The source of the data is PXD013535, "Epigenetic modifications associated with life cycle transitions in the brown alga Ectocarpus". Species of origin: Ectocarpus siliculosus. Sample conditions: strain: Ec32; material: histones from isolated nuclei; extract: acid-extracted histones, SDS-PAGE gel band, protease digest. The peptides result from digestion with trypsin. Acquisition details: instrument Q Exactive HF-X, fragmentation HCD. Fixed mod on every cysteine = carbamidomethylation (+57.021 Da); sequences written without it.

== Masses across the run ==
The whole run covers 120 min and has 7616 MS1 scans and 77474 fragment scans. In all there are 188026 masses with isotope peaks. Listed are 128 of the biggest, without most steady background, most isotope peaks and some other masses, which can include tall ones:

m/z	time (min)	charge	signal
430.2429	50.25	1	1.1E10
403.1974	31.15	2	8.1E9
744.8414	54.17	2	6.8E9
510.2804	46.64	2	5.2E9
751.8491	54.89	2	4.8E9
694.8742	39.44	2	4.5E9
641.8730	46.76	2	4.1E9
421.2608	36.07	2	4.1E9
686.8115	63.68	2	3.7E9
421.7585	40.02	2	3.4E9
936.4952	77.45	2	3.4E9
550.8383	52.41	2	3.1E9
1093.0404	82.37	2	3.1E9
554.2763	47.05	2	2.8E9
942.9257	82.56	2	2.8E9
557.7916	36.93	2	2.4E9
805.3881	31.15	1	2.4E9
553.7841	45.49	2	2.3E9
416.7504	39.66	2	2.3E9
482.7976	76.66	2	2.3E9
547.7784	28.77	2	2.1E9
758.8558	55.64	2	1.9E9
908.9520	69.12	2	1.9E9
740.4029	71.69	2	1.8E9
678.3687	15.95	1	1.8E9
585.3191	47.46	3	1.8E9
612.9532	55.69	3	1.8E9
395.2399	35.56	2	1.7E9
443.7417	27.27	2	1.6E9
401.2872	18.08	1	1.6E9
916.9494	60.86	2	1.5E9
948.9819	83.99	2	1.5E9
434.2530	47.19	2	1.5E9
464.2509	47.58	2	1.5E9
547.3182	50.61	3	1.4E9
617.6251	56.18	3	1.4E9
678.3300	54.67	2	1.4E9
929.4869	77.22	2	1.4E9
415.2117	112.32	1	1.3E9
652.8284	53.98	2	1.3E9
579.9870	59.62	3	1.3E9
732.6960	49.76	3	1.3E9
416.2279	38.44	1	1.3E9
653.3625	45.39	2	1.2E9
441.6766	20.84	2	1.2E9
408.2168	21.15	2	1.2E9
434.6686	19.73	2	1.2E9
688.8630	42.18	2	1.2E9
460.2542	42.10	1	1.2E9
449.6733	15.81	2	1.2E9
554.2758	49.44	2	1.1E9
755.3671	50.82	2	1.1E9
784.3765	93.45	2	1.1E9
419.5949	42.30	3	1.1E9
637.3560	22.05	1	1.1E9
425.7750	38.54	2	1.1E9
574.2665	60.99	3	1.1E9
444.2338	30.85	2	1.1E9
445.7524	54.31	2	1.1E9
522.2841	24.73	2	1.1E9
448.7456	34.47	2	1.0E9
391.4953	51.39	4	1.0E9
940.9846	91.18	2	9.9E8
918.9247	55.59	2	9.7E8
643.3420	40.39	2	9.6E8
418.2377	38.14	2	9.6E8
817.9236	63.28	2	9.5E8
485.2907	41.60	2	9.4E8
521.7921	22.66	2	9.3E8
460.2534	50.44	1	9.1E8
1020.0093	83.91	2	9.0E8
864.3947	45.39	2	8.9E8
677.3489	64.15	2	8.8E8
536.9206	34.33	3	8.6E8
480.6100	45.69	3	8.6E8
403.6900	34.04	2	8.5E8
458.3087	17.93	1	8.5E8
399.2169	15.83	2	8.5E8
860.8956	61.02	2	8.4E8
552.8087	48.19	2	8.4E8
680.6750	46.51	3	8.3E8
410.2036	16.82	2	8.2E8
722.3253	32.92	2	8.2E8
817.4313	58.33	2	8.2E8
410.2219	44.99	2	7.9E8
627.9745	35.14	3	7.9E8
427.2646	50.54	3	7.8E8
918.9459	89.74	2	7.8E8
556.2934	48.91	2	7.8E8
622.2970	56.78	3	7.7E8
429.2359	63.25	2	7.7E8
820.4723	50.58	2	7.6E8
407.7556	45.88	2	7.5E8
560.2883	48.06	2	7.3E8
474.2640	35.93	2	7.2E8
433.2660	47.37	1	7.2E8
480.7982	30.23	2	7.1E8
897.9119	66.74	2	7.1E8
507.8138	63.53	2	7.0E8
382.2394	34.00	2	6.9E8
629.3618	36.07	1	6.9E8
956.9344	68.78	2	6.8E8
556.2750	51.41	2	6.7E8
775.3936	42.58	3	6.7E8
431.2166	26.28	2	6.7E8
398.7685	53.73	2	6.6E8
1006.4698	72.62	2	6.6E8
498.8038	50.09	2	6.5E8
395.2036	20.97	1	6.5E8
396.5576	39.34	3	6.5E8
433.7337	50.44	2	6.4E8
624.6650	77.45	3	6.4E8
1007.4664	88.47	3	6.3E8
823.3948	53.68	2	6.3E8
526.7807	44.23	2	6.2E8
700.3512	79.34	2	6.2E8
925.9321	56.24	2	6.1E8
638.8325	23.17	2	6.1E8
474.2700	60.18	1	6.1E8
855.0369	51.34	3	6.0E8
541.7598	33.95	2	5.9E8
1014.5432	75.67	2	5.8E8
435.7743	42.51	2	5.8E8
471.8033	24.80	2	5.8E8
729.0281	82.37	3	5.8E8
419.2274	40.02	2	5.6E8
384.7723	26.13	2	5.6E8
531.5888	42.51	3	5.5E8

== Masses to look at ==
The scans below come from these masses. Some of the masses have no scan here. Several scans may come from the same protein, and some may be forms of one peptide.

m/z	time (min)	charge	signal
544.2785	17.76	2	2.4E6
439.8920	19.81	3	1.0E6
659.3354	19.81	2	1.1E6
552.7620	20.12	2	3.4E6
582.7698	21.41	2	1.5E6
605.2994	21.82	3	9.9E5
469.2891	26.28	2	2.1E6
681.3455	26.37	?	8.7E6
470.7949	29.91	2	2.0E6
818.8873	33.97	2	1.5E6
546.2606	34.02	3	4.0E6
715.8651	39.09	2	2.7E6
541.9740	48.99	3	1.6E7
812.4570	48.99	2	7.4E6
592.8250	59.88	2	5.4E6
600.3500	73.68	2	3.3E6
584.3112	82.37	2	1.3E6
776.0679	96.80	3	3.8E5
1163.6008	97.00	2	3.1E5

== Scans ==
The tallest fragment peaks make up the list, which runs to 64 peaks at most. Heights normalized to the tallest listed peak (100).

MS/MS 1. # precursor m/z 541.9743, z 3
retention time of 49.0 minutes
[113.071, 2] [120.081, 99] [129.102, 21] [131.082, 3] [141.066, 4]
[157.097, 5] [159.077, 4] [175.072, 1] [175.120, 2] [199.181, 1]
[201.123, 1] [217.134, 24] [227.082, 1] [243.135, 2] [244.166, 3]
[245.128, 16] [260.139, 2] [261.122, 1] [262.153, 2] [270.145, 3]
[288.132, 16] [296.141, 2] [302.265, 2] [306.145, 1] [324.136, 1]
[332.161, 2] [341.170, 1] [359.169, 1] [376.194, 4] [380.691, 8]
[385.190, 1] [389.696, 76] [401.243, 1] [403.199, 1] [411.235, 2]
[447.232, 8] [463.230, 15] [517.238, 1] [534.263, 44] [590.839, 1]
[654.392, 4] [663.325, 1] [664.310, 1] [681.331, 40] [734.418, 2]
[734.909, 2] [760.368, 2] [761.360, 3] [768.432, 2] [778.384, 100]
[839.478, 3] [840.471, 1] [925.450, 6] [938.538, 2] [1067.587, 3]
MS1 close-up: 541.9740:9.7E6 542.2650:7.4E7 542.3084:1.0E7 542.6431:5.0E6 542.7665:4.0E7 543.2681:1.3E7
Marked peaks: a2 (129.102), b2 (157.097), y2 (244.166), y11++ (590.839), y6 (654.392), y14++ (734.418), y7 (768.432), y8 (839.478), y9 (938.538), b11 (1067.587)
Peptide: GVSSLIEVANPNAKPK
Probability: 90%
Alternative assignments: none
Another precursor seems to contribute: GTFPFSANSR, charge 2, m/z 542.26; its peaks: b2 (159.077), y1 (175.120), y2 (262.153), b3 (306.145), y3 (376.194), b4 (403.199), y4 (447.232), y5 (534.263), y6 (681.331), y7 (778.384), y8 (925.450)

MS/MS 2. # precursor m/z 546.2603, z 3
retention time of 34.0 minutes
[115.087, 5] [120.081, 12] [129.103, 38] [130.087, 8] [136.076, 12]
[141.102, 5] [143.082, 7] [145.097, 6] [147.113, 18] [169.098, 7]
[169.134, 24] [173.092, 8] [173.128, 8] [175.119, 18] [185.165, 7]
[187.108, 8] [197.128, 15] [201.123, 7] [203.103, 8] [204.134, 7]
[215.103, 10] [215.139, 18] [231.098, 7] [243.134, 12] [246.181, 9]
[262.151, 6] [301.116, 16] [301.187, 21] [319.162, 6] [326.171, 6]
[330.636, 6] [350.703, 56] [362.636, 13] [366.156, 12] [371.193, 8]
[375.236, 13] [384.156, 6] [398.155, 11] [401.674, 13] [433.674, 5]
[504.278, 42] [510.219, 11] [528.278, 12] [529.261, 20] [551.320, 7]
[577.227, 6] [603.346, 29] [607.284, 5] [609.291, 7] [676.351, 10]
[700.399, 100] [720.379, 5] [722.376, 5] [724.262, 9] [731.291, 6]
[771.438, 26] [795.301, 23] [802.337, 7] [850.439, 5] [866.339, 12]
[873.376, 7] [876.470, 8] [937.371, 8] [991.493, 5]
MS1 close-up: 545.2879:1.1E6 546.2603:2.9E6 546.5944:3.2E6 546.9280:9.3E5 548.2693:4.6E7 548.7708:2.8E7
Marked peaks: int. AA-CO (115.087), int. AP-CO (141.102), int. AA (143.082), int. AP (169.098), int. PV-CO (169.134), int. LS-CO (173.128), y1 (175.119), int. PV (197.128), int. LS (201.123), int. EL-CO (215.139), int. EL (243.134), y2 (262.151), int. PVE (326.171), y6++ (350.703), b6++ (362.636), y3 (375.236), b7++ (398.155), b8++ (433.674), y4 (504.278), b5 (577.227), y5 (603.346), y6 (700.399), b6 (724.262), y7 (771.438), b7 (795.301), b8-CH4SO (802.337), b8 (866.339), b9-CH4SO (873.376), b9 (937.371)
Peptide: AKDM(ox)DM(ox)AAAPVELSR
Probability: 99%
Alternative assignments: none

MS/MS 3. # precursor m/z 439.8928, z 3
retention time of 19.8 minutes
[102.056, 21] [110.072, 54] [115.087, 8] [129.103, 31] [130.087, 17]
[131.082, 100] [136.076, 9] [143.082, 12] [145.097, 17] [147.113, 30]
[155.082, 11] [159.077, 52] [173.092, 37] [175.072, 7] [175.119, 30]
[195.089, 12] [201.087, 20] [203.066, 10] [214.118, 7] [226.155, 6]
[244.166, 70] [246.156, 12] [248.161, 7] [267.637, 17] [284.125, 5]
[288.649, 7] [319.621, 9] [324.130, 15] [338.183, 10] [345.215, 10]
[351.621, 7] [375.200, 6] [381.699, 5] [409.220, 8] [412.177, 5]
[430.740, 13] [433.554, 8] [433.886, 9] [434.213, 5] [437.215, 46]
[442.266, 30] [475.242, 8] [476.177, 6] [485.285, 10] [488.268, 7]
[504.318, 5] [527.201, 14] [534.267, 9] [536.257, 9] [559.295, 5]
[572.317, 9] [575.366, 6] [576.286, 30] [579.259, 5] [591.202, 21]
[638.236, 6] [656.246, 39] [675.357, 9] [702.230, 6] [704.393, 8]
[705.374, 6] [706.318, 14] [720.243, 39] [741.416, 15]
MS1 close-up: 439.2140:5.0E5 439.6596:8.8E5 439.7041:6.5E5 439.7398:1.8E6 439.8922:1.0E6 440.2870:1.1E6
Marked peaks: imm. E (102.056), y1-H2O (129.103), y1-NH3 (130.087), y1 (147.113), a2 (173.092), b2 (201.087), prec-H2O+++ (433.886), prec-NH3+++ (434.213), y10++ (488.268), y5 (504.318), y12++ (559.295), y7 (704.393)
Peptide: AEAAAAEEASGK(me)AK
Probability: 35%
Alternative assignments: none

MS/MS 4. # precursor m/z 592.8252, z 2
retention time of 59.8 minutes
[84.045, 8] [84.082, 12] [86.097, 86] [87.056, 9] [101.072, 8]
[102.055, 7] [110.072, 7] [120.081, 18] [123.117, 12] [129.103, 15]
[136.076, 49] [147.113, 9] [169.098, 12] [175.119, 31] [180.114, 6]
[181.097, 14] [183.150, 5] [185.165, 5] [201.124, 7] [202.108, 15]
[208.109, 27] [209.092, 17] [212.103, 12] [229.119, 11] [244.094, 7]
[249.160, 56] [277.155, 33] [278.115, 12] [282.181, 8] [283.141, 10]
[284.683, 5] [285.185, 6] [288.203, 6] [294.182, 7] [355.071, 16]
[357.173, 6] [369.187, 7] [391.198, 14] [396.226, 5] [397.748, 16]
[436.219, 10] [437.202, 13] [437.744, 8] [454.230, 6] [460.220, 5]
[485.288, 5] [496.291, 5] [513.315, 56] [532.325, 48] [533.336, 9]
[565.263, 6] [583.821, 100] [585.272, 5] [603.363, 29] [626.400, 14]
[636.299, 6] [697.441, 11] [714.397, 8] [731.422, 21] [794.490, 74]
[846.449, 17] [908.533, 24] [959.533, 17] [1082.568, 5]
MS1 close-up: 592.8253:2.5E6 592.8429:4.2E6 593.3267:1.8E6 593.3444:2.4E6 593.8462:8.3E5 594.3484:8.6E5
Marked peaks: imm. Q-NH3 (84.045), imm. L/I (86.097), a1 (101.072), imm. F (120.081), int. AP (169.098), y1 (175.119), int. LD-CO (201.124), b2-H2O (208.109), b2-NH3 (209.092), int. LD (229.119), int. DQ (244.094), y2 (288.203), b4-H2O (436.219), b4-NH3 (437.202), b4 (454.230), y4 (532.325), b5-NH3 (565.263), prec-H2O++ (583.821), y5 (603.363), b6-NH3 (636.299), y6-NH3 (714.397), y6 (731.422), y7 (846.449), y8 (959.533)
Peptide: QPLDQAPFLR
Probability: 99%
Alternative assignments: none
Another precursor seems to contribute: LYNPALPAGLR, charge 2, m/z 592.84; its peaks: b2 (277.155), b3 (391.198), y5 (513.315), y6 (626.400), y7 (697.441), y8 (794.490), y9 (908.533)

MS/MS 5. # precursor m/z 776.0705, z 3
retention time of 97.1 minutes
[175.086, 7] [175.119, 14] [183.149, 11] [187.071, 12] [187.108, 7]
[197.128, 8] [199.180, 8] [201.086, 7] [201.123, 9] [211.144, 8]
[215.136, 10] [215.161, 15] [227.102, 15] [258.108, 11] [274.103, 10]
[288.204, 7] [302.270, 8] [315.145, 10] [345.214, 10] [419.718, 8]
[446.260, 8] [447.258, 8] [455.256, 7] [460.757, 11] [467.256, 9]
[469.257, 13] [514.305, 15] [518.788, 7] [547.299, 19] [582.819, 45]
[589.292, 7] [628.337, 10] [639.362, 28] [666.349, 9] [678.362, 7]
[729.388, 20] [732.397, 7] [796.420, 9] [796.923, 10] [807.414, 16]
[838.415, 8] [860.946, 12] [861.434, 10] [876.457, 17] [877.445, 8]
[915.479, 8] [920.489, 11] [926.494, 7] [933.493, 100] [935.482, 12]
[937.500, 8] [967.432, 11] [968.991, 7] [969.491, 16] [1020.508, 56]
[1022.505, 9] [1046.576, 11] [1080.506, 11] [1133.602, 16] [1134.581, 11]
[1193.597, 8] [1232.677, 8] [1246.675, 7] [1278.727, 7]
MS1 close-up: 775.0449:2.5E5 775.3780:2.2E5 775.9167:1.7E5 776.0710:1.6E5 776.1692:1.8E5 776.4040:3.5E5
Marked peaks: y1 (175.119), b2 (187.071), b3 (274.103), y2 (288.204), y4 (514.305), y5 (628.337), y6 (729.388), y7 (876.457), y8-H2O (915.479), y8 (933.493), b10 (967.432), y9 (1020.508), b11 (1080.506), y10 (1133.602), b12 (1193.597), y11 (1246.675)
Peptide: DASPEPSSPVILISGFTNPELR
Probability: 99%
Alternative assignments: none

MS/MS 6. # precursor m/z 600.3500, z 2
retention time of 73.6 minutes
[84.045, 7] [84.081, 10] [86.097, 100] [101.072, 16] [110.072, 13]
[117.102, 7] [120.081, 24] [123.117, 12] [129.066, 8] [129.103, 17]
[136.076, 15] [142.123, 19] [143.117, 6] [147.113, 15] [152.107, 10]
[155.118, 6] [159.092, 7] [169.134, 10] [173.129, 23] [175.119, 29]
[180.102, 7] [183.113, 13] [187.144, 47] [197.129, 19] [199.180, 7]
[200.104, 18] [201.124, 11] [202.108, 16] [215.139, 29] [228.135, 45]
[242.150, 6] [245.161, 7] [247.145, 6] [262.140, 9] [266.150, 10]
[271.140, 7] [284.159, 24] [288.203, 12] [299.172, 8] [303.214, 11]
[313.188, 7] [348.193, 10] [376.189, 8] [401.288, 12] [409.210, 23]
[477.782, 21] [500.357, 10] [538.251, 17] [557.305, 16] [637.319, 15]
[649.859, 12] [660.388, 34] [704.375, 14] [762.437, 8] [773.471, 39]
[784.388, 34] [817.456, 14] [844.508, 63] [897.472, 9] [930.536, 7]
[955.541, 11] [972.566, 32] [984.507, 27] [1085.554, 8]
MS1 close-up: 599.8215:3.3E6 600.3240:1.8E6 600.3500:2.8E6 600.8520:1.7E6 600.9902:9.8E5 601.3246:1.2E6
Marked peaks: imm. Q-NH3 (84.045), imm. L/I (86.097), a2 (101.072), b2 (129.066), y1 (175.119), b3 (228.135), y2 (288.203), int. AVQ (299.172), int. QAL (313.188), y3 (401.288), y4 (500.357), y5 (660.388), y6 (773.471), y7 (844.508), y8-NH3 (955.541), y8 (972.566)
Peptide: GAVQALCVLLR
Probability: 99%
Alternative assignments: none

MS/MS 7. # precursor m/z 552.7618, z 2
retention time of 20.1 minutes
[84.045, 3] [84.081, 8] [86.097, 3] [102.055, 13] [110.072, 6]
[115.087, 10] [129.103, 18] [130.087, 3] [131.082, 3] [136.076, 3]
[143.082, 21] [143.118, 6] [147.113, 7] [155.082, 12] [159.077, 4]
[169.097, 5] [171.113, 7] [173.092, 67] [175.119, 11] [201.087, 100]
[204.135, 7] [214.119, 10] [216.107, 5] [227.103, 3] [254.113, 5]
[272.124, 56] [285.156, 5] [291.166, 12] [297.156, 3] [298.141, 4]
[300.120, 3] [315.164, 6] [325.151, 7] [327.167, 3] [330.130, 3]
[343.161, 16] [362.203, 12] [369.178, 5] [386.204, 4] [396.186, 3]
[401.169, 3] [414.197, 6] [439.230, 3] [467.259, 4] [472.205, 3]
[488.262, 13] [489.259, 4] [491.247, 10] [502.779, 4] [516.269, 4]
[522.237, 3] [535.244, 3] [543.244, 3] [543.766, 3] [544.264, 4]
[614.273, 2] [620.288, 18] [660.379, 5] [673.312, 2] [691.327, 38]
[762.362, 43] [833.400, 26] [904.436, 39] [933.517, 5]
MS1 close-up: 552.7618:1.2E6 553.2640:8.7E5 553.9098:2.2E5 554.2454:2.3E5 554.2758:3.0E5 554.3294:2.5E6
Marked peaks: imm. E-H2O (84.045), imm. K-NH3 (84.081), imm. E (102.055), int. AA-CO (115.087), y1-H2O (129.103), y1-NH3 (130.087), int. AS-CO (131.082), int. AA (143.082), y1 (147.113), int. AS (159.077), a2 (173.092), b2 (201.087), y2 (204.135), int. AAA (214.119), b3-H2O (254.113), b3 (272.124), int. AAAA (285.156), y3 (291.166), a4 (315.164), b4-H2O (325.151), int. AEE (330.130), b4 (343.161), y4 (362.203), a5 (386.204), b5-H2O (396.186), int. AAEE (401.169), b5 (414.197), y5 (491.247), b7 (614.273), y6 (620.288), y7-H2O (673.312), y7 (691.327), y8 (762.362), y9 (833.400), y10 (904.436)
Peptide: AEAAAAEEASGK
Probability: 99%
Alternative assignments: none

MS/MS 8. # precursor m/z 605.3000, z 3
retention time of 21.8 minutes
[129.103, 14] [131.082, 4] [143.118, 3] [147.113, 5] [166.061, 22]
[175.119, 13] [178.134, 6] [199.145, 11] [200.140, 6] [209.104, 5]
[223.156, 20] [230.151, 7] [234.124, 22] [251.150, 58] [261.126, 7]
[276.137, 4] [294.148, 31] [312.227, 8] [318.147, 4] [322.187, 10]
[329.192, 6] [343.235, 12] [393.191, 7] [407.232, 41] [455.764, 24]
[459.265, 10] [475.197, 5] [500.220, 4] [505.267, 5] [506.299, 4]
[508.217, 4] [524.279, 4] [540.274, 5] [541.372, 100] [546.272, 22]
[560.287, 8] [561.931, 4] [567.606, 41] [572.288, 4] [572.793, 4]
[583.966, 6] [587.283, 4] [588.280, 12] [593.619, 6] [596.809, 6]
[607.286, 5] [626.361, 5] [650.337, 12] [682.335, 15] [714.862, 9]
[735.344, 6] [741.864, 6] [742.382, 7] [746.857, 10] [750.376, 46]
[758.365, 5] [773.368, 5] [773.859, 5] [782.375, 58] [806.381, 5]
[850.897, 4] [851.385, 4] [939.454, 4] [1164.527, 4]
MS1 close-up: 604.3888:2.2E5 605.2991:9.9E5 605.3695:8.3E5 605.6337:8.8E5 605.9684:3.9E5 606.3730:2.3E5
Marked peaks: y1 (175.119), a2 (223.156), b2 (251.150), b3 (322.187), y3-CH4SO (329.192), y3 (393.191), y4 (508.217), b10++ (540.274), y15+++ (567.606), prec-CH4SO+++ (583.966), y5 (607.286), y12-CH4SO++ (650.337), y12++ (682.335), y13-CH4SO++ (714.862), y6 (735.344), y7-CH4SO (742.382), y13++ (746.857), y14-CH4SO++ (750.376), y14-H2O++ (773.368), y14-NH3++ (773.859), y14++ (782.375), y7 (806.381), y15++ (850.897), y10 (1164.527)
Peptide: LHAEGK(me)TQEAQVDM(ox)AR
Probability: 80%
Alternative assignments: none

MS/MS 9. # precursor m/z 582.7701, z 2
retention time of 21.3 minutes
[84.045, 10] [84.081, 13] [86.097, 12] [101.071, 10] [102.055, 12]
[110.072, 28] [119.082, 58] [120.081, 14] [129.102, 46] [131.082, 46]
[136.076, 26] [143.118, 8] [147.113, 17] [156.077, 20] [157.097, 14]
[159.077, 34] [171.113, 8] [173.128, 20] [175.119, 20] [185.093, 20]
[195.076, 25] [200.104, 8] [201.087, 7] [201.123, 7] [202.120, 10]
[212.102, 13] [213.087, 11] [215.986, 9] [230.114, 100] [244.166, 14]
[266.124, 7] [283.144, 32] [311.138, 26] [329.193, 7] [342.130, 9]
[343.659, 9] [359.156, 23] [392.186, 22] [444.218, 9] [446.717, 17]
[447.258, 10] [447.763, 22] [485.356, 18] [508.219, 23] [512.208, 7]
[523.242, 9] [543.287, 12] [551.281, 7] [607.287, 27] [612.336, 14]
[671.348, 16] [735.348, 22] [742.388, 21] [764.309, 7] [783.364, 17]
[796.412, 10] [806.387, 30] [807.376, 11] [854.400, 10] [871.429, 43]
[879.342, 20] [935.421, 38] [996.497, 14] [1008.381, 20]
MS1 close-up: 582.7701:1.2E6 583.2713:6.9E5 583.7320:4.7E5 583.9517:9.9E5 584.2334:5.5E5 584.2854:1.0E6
Marked peaks: imm. E-H2O (84.045), imm. Q (101.071), imm. E (102.055), y1 (175.119), a2 (202.120), b2-H2O (212.102), b2-NH3 (213.087), b2 (230.114), y3-CH4SO (329.193), b3-NH3 (342.130), b3 (359.156), y4-CH4SO (444.218), y4 (508.219), y9-H2O++ (523.242), y5-CH4SO (543.287), y5 (607.287), y6-CH4SO (671.348), y6 (735.348), y7-CH4SO (742.388), y7 (806.387), y8-CH4SO (871.429), y8 (935.421)
Peptide: TQEAQVDM(ox)AR
Probability: 99%
Alternative assignments: none

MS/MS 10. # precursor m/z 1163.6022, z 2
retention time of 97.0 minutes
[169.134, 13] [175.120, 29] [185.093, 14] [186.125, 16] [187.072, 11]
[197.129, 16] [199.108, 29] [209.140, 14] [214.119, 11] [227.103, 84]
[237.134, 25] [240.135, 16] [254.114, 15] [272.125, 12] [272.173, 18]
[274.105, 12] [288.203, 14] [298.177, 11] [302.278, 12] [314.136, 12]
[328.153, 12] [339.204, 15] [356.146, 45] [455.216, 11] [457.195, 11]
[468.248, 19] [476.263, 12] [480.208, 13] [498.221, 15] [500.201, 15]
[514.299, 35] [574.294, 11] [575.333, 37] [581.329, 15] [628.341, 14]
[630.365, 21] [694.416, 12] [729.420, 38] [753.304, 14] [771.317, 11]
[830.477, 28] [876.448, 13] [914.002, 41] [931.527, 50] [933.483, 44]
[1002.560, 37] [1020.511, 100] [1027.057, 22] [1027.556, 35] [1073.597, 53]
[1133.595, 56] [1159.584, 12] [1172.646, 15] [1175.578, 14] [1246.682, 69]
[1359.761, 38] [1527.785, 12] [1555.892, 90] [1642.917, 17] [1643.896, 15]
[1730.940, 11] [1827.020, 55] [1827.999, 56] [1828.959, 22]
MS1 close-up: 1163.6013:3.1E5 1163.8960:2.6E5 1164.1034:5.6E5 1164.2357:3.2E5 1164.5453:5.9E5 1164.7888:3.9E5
Same neutral mass as scan 5, in a different charge state and at about the same time. Shared peaks include that scan's y2, y4, y5, y7, y8, y9, y10 and y11.
Marked peaks: int. PV-CO (169.134), y1 (175.120), int. SP (185.093), b2 (187.072), int. PV (197.129), int. PE-CO (199.108), int. PE (227.103), int. PSS-H2O (254.114), int. PSS (272.125), b3 (274.105), y2 (288.203), int. SPE (314.136), int. PSSPV (468.248), int. PEPSS (498.221), b5 (500.201), y4 (514.299), int. PSSPVI (581.329), y5 (628.341), b8-H2O (753.304), b8 (771.317), y7 (876.448), y17++ (914.002), y8 (933.483), y9 (1020.511), y19++ (1027.057), y19++ 13C (1027.556), y10 (1133.595), b12-H2O (1175.578), y11 (1246.682), y12 (1359.761), y14 (1555.892), y15 (1642.917), y17 (1827.020)
Peptide: DASPEPSSPVILISGFTNPELR
Probability: 99%
Alternative assignments: none

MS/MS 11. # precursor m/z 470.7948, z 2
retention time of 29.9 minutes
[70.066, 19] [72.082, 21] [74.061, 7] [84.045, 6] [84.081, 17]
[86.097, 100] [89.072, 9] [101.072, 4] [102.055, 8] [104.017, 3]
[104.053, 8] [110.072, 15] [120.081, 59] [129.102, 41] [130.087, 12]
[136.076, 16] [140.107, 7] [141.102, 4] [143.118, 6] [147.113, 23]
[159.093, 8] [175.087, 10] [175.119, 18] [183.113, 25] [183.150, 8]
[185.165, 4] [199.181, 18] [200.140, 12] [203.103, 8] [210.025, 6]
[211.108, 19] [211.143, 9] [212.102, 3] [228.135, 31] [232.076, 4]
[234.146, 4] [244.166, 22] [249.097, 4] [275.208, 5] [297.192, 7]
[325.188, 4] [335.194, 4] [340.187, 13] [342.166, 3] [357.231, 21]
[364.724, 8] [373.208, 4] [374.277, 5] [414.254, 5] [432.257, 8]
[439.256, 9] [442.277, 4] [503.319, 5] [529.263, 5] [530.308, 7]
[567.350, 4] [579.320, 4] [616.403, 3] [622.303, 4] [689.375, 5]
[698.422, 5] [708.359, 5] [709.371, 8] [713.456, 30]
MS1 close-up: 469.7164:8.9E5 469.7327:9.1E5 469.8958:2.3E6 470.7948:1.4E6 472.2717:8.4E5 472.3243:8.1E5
Marked peaks: imm. P (70.066), imm. V (72.082), imm. E-H2O (84.045), imm. K-NH3 (84.081), imm. L/I (86.097), imm. E (102.055), y1-H2O (129.102), y1-NH3 (130.087), y1 (147.113), int. PL-CO (183.150), a2 (200.140), b2-NH3 (211.108), int. PL (211.143), int. NP (212.102), b2 (228.135), y2 (275.208), a3 (297.192), b3 (325.188), int. PLE (340.187), y6++ (357.231), y3 (374.277), y7++ (414.254), int. PLEV (439.256), y4 (503.319), int. PLEVK (567.350), y5 (616.403), y6 (713.456)
Peptide: LNPLEVKK
Probability: 99%
Alternative assignments: none

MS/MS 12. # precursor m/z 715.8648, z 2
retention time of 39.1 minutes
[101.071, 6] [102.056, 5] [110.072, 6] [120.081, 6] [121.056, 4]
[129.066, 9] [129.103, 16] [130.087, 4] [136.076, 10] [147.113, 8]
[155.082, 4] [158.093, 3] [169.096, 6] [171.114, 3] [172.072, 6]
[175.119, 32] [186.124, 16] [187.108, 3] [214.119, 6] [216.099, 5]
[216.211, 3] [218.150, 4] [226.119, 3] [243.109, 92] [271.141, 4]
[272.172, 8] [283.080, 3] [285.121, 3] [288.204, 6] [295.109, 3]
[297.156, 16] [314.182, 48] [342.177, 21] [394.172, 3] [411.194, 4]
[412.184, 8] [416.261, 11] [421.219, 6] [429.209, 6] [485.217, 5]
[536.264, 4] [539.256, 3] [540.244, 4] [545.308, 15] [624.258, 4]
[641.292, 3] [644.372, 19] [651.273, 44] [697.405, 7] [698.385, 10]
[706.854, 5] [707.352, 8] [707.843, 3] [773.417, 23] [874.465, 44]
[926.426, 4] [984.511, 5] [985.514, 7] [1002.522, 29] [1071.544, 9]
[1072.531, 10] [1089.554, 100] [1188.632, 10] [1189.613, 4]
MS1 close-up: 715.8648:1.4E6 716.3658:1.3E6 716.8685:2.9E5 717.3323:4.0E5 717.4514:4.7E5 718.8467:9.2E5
Marked peaks: a2 (101.071), imm. E (102.056), b2 (129.066), y1-NH3 (158.093), int. VS-H2O (169.096), int. GN (172.072), y1 (175.119), int. NV-CO (186.124), int. VS (187.108), int. NV (214.119), int. SQ (216.099), b3 (243.109), int. GNV (271.141), y2 (288.204), a4 (314.182), b4 (342.177), b5-NH3 (412.184), y3 (416.261), b5 (429.209), b6-H2O (539.256), b6-NH3 (540.244), y4 (545.308), b7-NH3 (641.292), y5 (644.372), prec-H2O++ (706.854), prec-NH3++ (707.352), y6 (773.417), y7 (874.465), y8-H2O (984.511), y8 (1002.522), y9-H2O (1071.544), y9-NH3 (1072.531), y9 (1089.554), y10 (1188.632)
Peptide: AGNVSQTEVEQLR
Probability: 99%
Alternative assignments: none

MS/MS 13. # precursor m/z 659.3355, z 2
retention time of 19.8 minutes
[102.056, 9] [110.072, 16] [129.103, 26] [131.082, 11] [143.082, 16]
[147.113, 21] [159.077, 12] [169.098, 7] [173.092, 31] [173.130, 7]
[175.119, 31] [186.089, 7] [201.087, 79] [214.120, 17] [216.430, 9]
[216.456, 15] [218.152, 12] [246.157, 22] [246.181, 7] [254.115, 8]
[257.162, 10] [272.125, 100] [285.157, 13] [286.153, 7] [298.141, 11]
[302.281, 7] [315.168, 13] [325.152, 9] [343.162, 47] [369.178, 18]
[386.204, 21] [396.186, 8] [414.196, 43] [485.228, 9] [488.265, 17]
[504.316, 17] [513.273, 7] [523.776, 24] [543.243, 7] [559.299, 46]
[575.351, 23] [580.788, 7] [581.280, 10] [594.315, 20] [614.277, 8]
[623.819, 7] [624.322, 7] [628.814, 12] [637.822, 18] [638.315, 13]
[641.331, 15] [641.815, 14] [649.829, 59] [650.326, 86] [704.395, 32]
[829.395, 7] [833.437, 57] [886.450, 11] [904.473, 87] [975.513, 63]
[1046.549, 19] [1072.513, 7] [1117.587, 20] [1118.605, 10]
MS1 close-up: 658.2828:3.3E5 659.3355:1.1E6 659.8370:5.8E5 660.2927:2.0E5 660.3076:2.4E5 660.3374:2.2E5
Compared with scan 7, the neutral mass is about 213.15 Da heavier. Shared peaks include scan 7's b2, b3, b4, b5, b7 and y1. Shifted by that mass: that scan's y3 to 504.316 (y5 here), y4 to 575.351 (y6 here), y5 to 704.395 (y7 here), y6 to 833.437 (y8 here), y7 to 904.473 (y9 here).
Marked peaks: imm. E (102.056), y1-H2O (129.103), int. AS-CO (131.082), int. AA (143.082), y1 (147.113), int. AS (159.077), a2 (173.092), b2 (201.087), int. AAA (214.120), y2 (218.152), b3-H2O (254.115), b3 (272.125), int. AAAA (285.157), a4 (315.168), b4-H2O (325.152), b4 (343.162), a5 (386.204), b5-H2O (396.186), b5 (414.196), y10++ (488.265), y5 (504.316), y11++ (523.776), y12++ (559.299), y6 (575.351), b7 (614.277), y13++ (623.819), y13++ 13C (624.322), prec-H2O++ (650.326), y7 (704.395), y8 (833.437), y9 (904.473), y10 (975.513), y11 (1046.549), y12 (1117.587)
Peptide: AEAAAAEEASGK(me)AK
Probability: 85%
Alternative assignments: none

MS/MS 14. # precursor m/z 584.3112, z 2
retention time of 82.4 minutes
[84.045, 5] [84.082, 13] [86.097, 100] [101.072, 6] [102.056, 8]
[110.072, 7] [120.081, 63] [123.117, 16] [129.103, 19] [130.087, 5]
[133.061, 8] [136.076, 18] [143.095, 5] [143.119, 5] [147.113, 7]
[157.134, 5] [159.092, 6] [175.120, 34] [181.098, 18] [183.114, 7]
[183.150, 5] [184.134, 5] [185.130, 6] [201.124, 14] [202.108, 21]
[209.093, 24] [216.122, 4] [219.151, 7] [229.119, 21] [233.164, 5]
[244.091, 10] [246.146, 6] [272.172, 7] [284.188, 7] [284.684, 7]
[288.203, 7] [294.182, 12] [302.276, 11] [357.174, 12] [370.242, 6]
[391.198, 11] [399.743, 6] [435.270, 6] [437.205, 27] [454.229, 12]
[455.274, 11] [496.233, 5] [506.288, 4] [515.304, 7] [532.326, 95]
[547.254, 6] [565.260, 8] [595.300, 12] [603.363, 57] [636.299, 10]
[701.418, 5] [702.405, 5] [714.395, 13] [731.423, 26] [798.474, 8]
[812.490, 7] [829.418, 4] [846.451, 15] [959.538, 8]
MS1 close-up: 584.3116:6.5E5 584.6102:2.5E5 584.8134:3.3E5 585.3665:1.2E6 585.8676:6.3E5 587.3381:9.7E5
Compared with scan 4, the neutral mass is about 17.03 Da lighter. Shared peaks include that scan's y1, y2, y4, y5, y6, y7 and y8. Shifted by that mass: scan 4's b4 to 437.205.
Marked peaks: a1 (84.045), imm. L/I (86.097), imm. Q (101.072), imm. F (120.081), y1 (175.120), a2 (181.098), int. LD-CO (201.124), b2 (209.093), int. LD (229.119), int. DQ (244.091), y2 (288.203), a3 (294.182), y3 (435.270), b4 (437.205), int. PLDQ (454.229), y4-NH3 (515.304), y4 (532.326), b5-H2O (547.254), b5 (565.260), y5 (603.363), b6 (636.299), y6-NH3 (714.395), y6 (731.423), y7-NH3 (829.418), y7 (846.451), y8 (959.538)
Peptide: (pyro)-QPLDQAPFLR
Probability: 99%
Alternative assignments: none

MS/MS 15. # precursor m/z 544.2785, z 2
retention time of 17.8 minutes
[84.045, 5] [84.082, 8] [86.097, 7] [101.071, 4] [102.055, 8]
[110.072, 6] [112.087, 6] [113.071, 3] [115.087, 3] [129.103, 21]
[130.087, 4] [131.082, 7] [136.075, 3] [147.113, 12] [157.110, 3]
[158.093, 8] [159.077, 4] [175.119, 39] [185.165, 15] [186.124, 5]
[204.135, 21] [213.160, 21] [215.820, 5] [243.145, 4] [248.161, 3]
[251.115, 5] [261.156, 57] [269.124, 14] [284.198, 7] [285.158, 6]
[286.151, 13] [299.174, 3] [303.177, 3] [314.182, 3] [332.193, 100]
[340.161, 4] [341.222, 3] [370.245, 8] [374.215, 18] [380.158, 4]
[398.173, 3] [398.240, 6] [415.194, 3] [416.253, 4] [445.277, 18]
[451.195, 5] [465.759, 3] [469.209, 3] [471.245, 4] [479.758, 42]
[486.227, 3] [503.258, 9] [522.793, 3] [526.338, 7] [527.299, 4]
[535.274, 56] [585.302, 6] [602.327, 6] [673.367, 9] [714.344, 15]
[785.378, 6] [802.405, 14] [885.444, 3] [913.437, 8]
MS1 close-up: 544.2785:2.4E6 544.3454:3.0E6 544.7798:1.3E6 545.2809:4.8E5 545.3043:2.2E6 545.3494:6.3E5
Marked peaks: imm. E-H2O (84.045), imm. Q (101.071), a1 (102.055), imm. R-NH3 (112.087), y1-H2O (157.110), y1-NH3 (158.093), y1 (175.119), b2-NH3 (269.124), b2 (286.151), y2 (303.177), y3 (374.215), b3 (415.194), b4-NH3 (469.209), y8-NH3++ (471.245), y8++ (479.758), b4 (486.227), y4 (503.258), prec-H2O++ (535.274), b5 (585.302), y5 (602.327), y6 (673.367), b6 (714.344), b7 (785.378), y7 (802.405), a8 (885.444), b8 (913.437)
Peptide: EREAVEAQR
Probability: 99%
Alternative assignments: none

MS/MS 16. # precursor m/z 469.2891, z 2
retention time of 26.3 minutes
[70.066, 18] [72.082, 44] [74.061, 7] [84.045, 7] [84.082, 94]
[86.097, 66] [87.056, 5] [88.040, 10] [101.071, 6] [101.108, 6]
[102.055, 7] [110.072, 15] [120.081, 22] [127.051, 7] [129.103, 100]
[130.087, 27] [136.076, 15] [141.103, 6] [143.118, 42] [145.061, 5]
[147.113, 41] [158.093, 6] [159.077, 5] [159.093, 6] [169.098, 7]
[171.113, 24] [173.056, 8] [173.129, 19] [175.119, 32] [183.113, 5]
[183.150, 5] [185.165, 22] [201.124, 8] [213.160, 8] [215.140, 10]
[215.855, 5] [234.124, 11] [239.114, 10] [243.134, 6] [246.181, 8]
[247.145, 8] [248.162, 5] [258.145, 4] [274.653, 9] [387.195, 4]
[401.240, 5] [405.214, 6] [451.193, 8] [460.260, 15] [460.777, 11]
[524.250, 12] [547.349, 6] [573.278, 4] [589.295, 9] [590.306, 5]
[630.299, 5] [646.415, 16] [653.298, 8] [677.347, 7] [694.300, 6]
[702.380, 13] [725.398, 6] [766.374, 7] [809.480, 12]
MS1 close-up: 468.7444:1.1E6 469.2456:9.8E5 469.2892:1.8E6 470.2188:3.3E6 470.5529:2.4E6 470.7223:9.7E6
Marked peaks: imm. V (72.082), imm. T (74.061), imm. K-NH3 (84.082), imm. L/I (86.097), a1 (101.108), y1-H2O (129.103), y1-NH3 (130.087), imm. Y (136.076), y1 (147.113), y2 (246.181), int. VSTL (401.240), b4-H2O (460.260), prec-NH3++ (460.777), y5 (547.349), y6 (646.415), y7 (809.480)
Peptide: KYVSTLVK
Probability: 99%
Alternative assignments: none

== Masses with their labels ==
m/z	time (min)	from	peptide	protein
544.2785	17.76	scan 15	EREAVEAQR	Similar to PDGF associated protein (D7FHS2)
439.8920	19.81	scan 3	AEAAAAEEASGK(me)AK (only a guess)	Similar to PDGF associated protein (D7FHS2), if the peptide is right
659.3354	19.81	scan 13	AEAAAAEEASGK(me)AK	Similar to PDGF associated protein (D7FHS2)
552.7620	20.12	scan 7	AEAAAAEEASGK	Similar to PDGF associated protein (D7FHS2)
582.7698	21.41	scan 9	TQEAQVDM(ox)AR	Similar to PDGF associated protein (D7FHS2)
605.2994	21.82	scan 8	LHAEGK(me)TQEAQVDM(ox)AR (uncertain)	Similar to PDGF associated protein (D7FHS2), if the peptide is right
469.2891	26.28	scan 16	KYVSTLVK	Uncharacterized protein (D7FXN6)
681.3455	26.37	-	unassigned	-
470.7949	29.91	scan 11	LNPLEVKK	Similar to PDGF associated protein (D7FHS2)
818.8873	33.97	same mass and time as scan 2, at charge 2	AKDM(ox)DM(ox)AAAPVELSR	Similar to PDGF associated protein (D7FHS2)
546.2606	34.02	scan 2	AKDM(ox)DM(ox)AAAPVELSR	Similar to PDGF associated protein (D7FHS2)
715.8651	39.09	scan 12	AGNVSQTEVEQLR	Uncharacterized protein (D7FXN6)
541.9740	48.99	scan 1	GVSSLIEVANPNAKPK	Similar to PDGF associated protein (D7FHS2)
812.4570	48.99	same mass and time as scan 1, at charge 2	GVSSLIEVANPNAKPK	Similar to PDGF associated protein (D7FHS2)
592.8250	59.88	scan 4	QPLDQAPFLR	Uncharacterized protein (D7FXN6)
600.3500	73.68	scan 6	GAVQALCVLLR	Uncharacterized protein (D7FXN6)
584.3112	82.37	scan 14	(pyro)-QPLDQAPFLR	Uncharacterized protein (D7FXN6)
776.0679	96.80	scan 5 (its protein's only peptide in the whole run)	DASPEPSSPVILISGFTNPELR	Uncharacterized protein (D8LIT4) (rests on one peptide)
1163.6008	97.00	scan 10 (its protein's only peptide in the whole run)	DASPEPSSPVILISGFTNPELR	Uncharacterized protein (D8LIT4) (rests on one peptide)

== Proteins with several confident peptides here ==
- Scans 1, 2, 7, 9, 11, 13 and 15: 7 peptides of Similar to PDGF associated protein (Esi_0110_0062, D7FHS2). These scans cover residues 8-23, 30-44, 46-54, 68-77, 93-106 and 123-130 of its 167 residues. Scans 3 and 8 may belong here too.
- Scans 4, 6, 12, 14 and 16: 4 peptides of Uncharacterized protein (Esi_0033_0132, D7FXN6). These scans cover residues 48-60, 79-86, 126-135 and 186-196 of its 361 residues.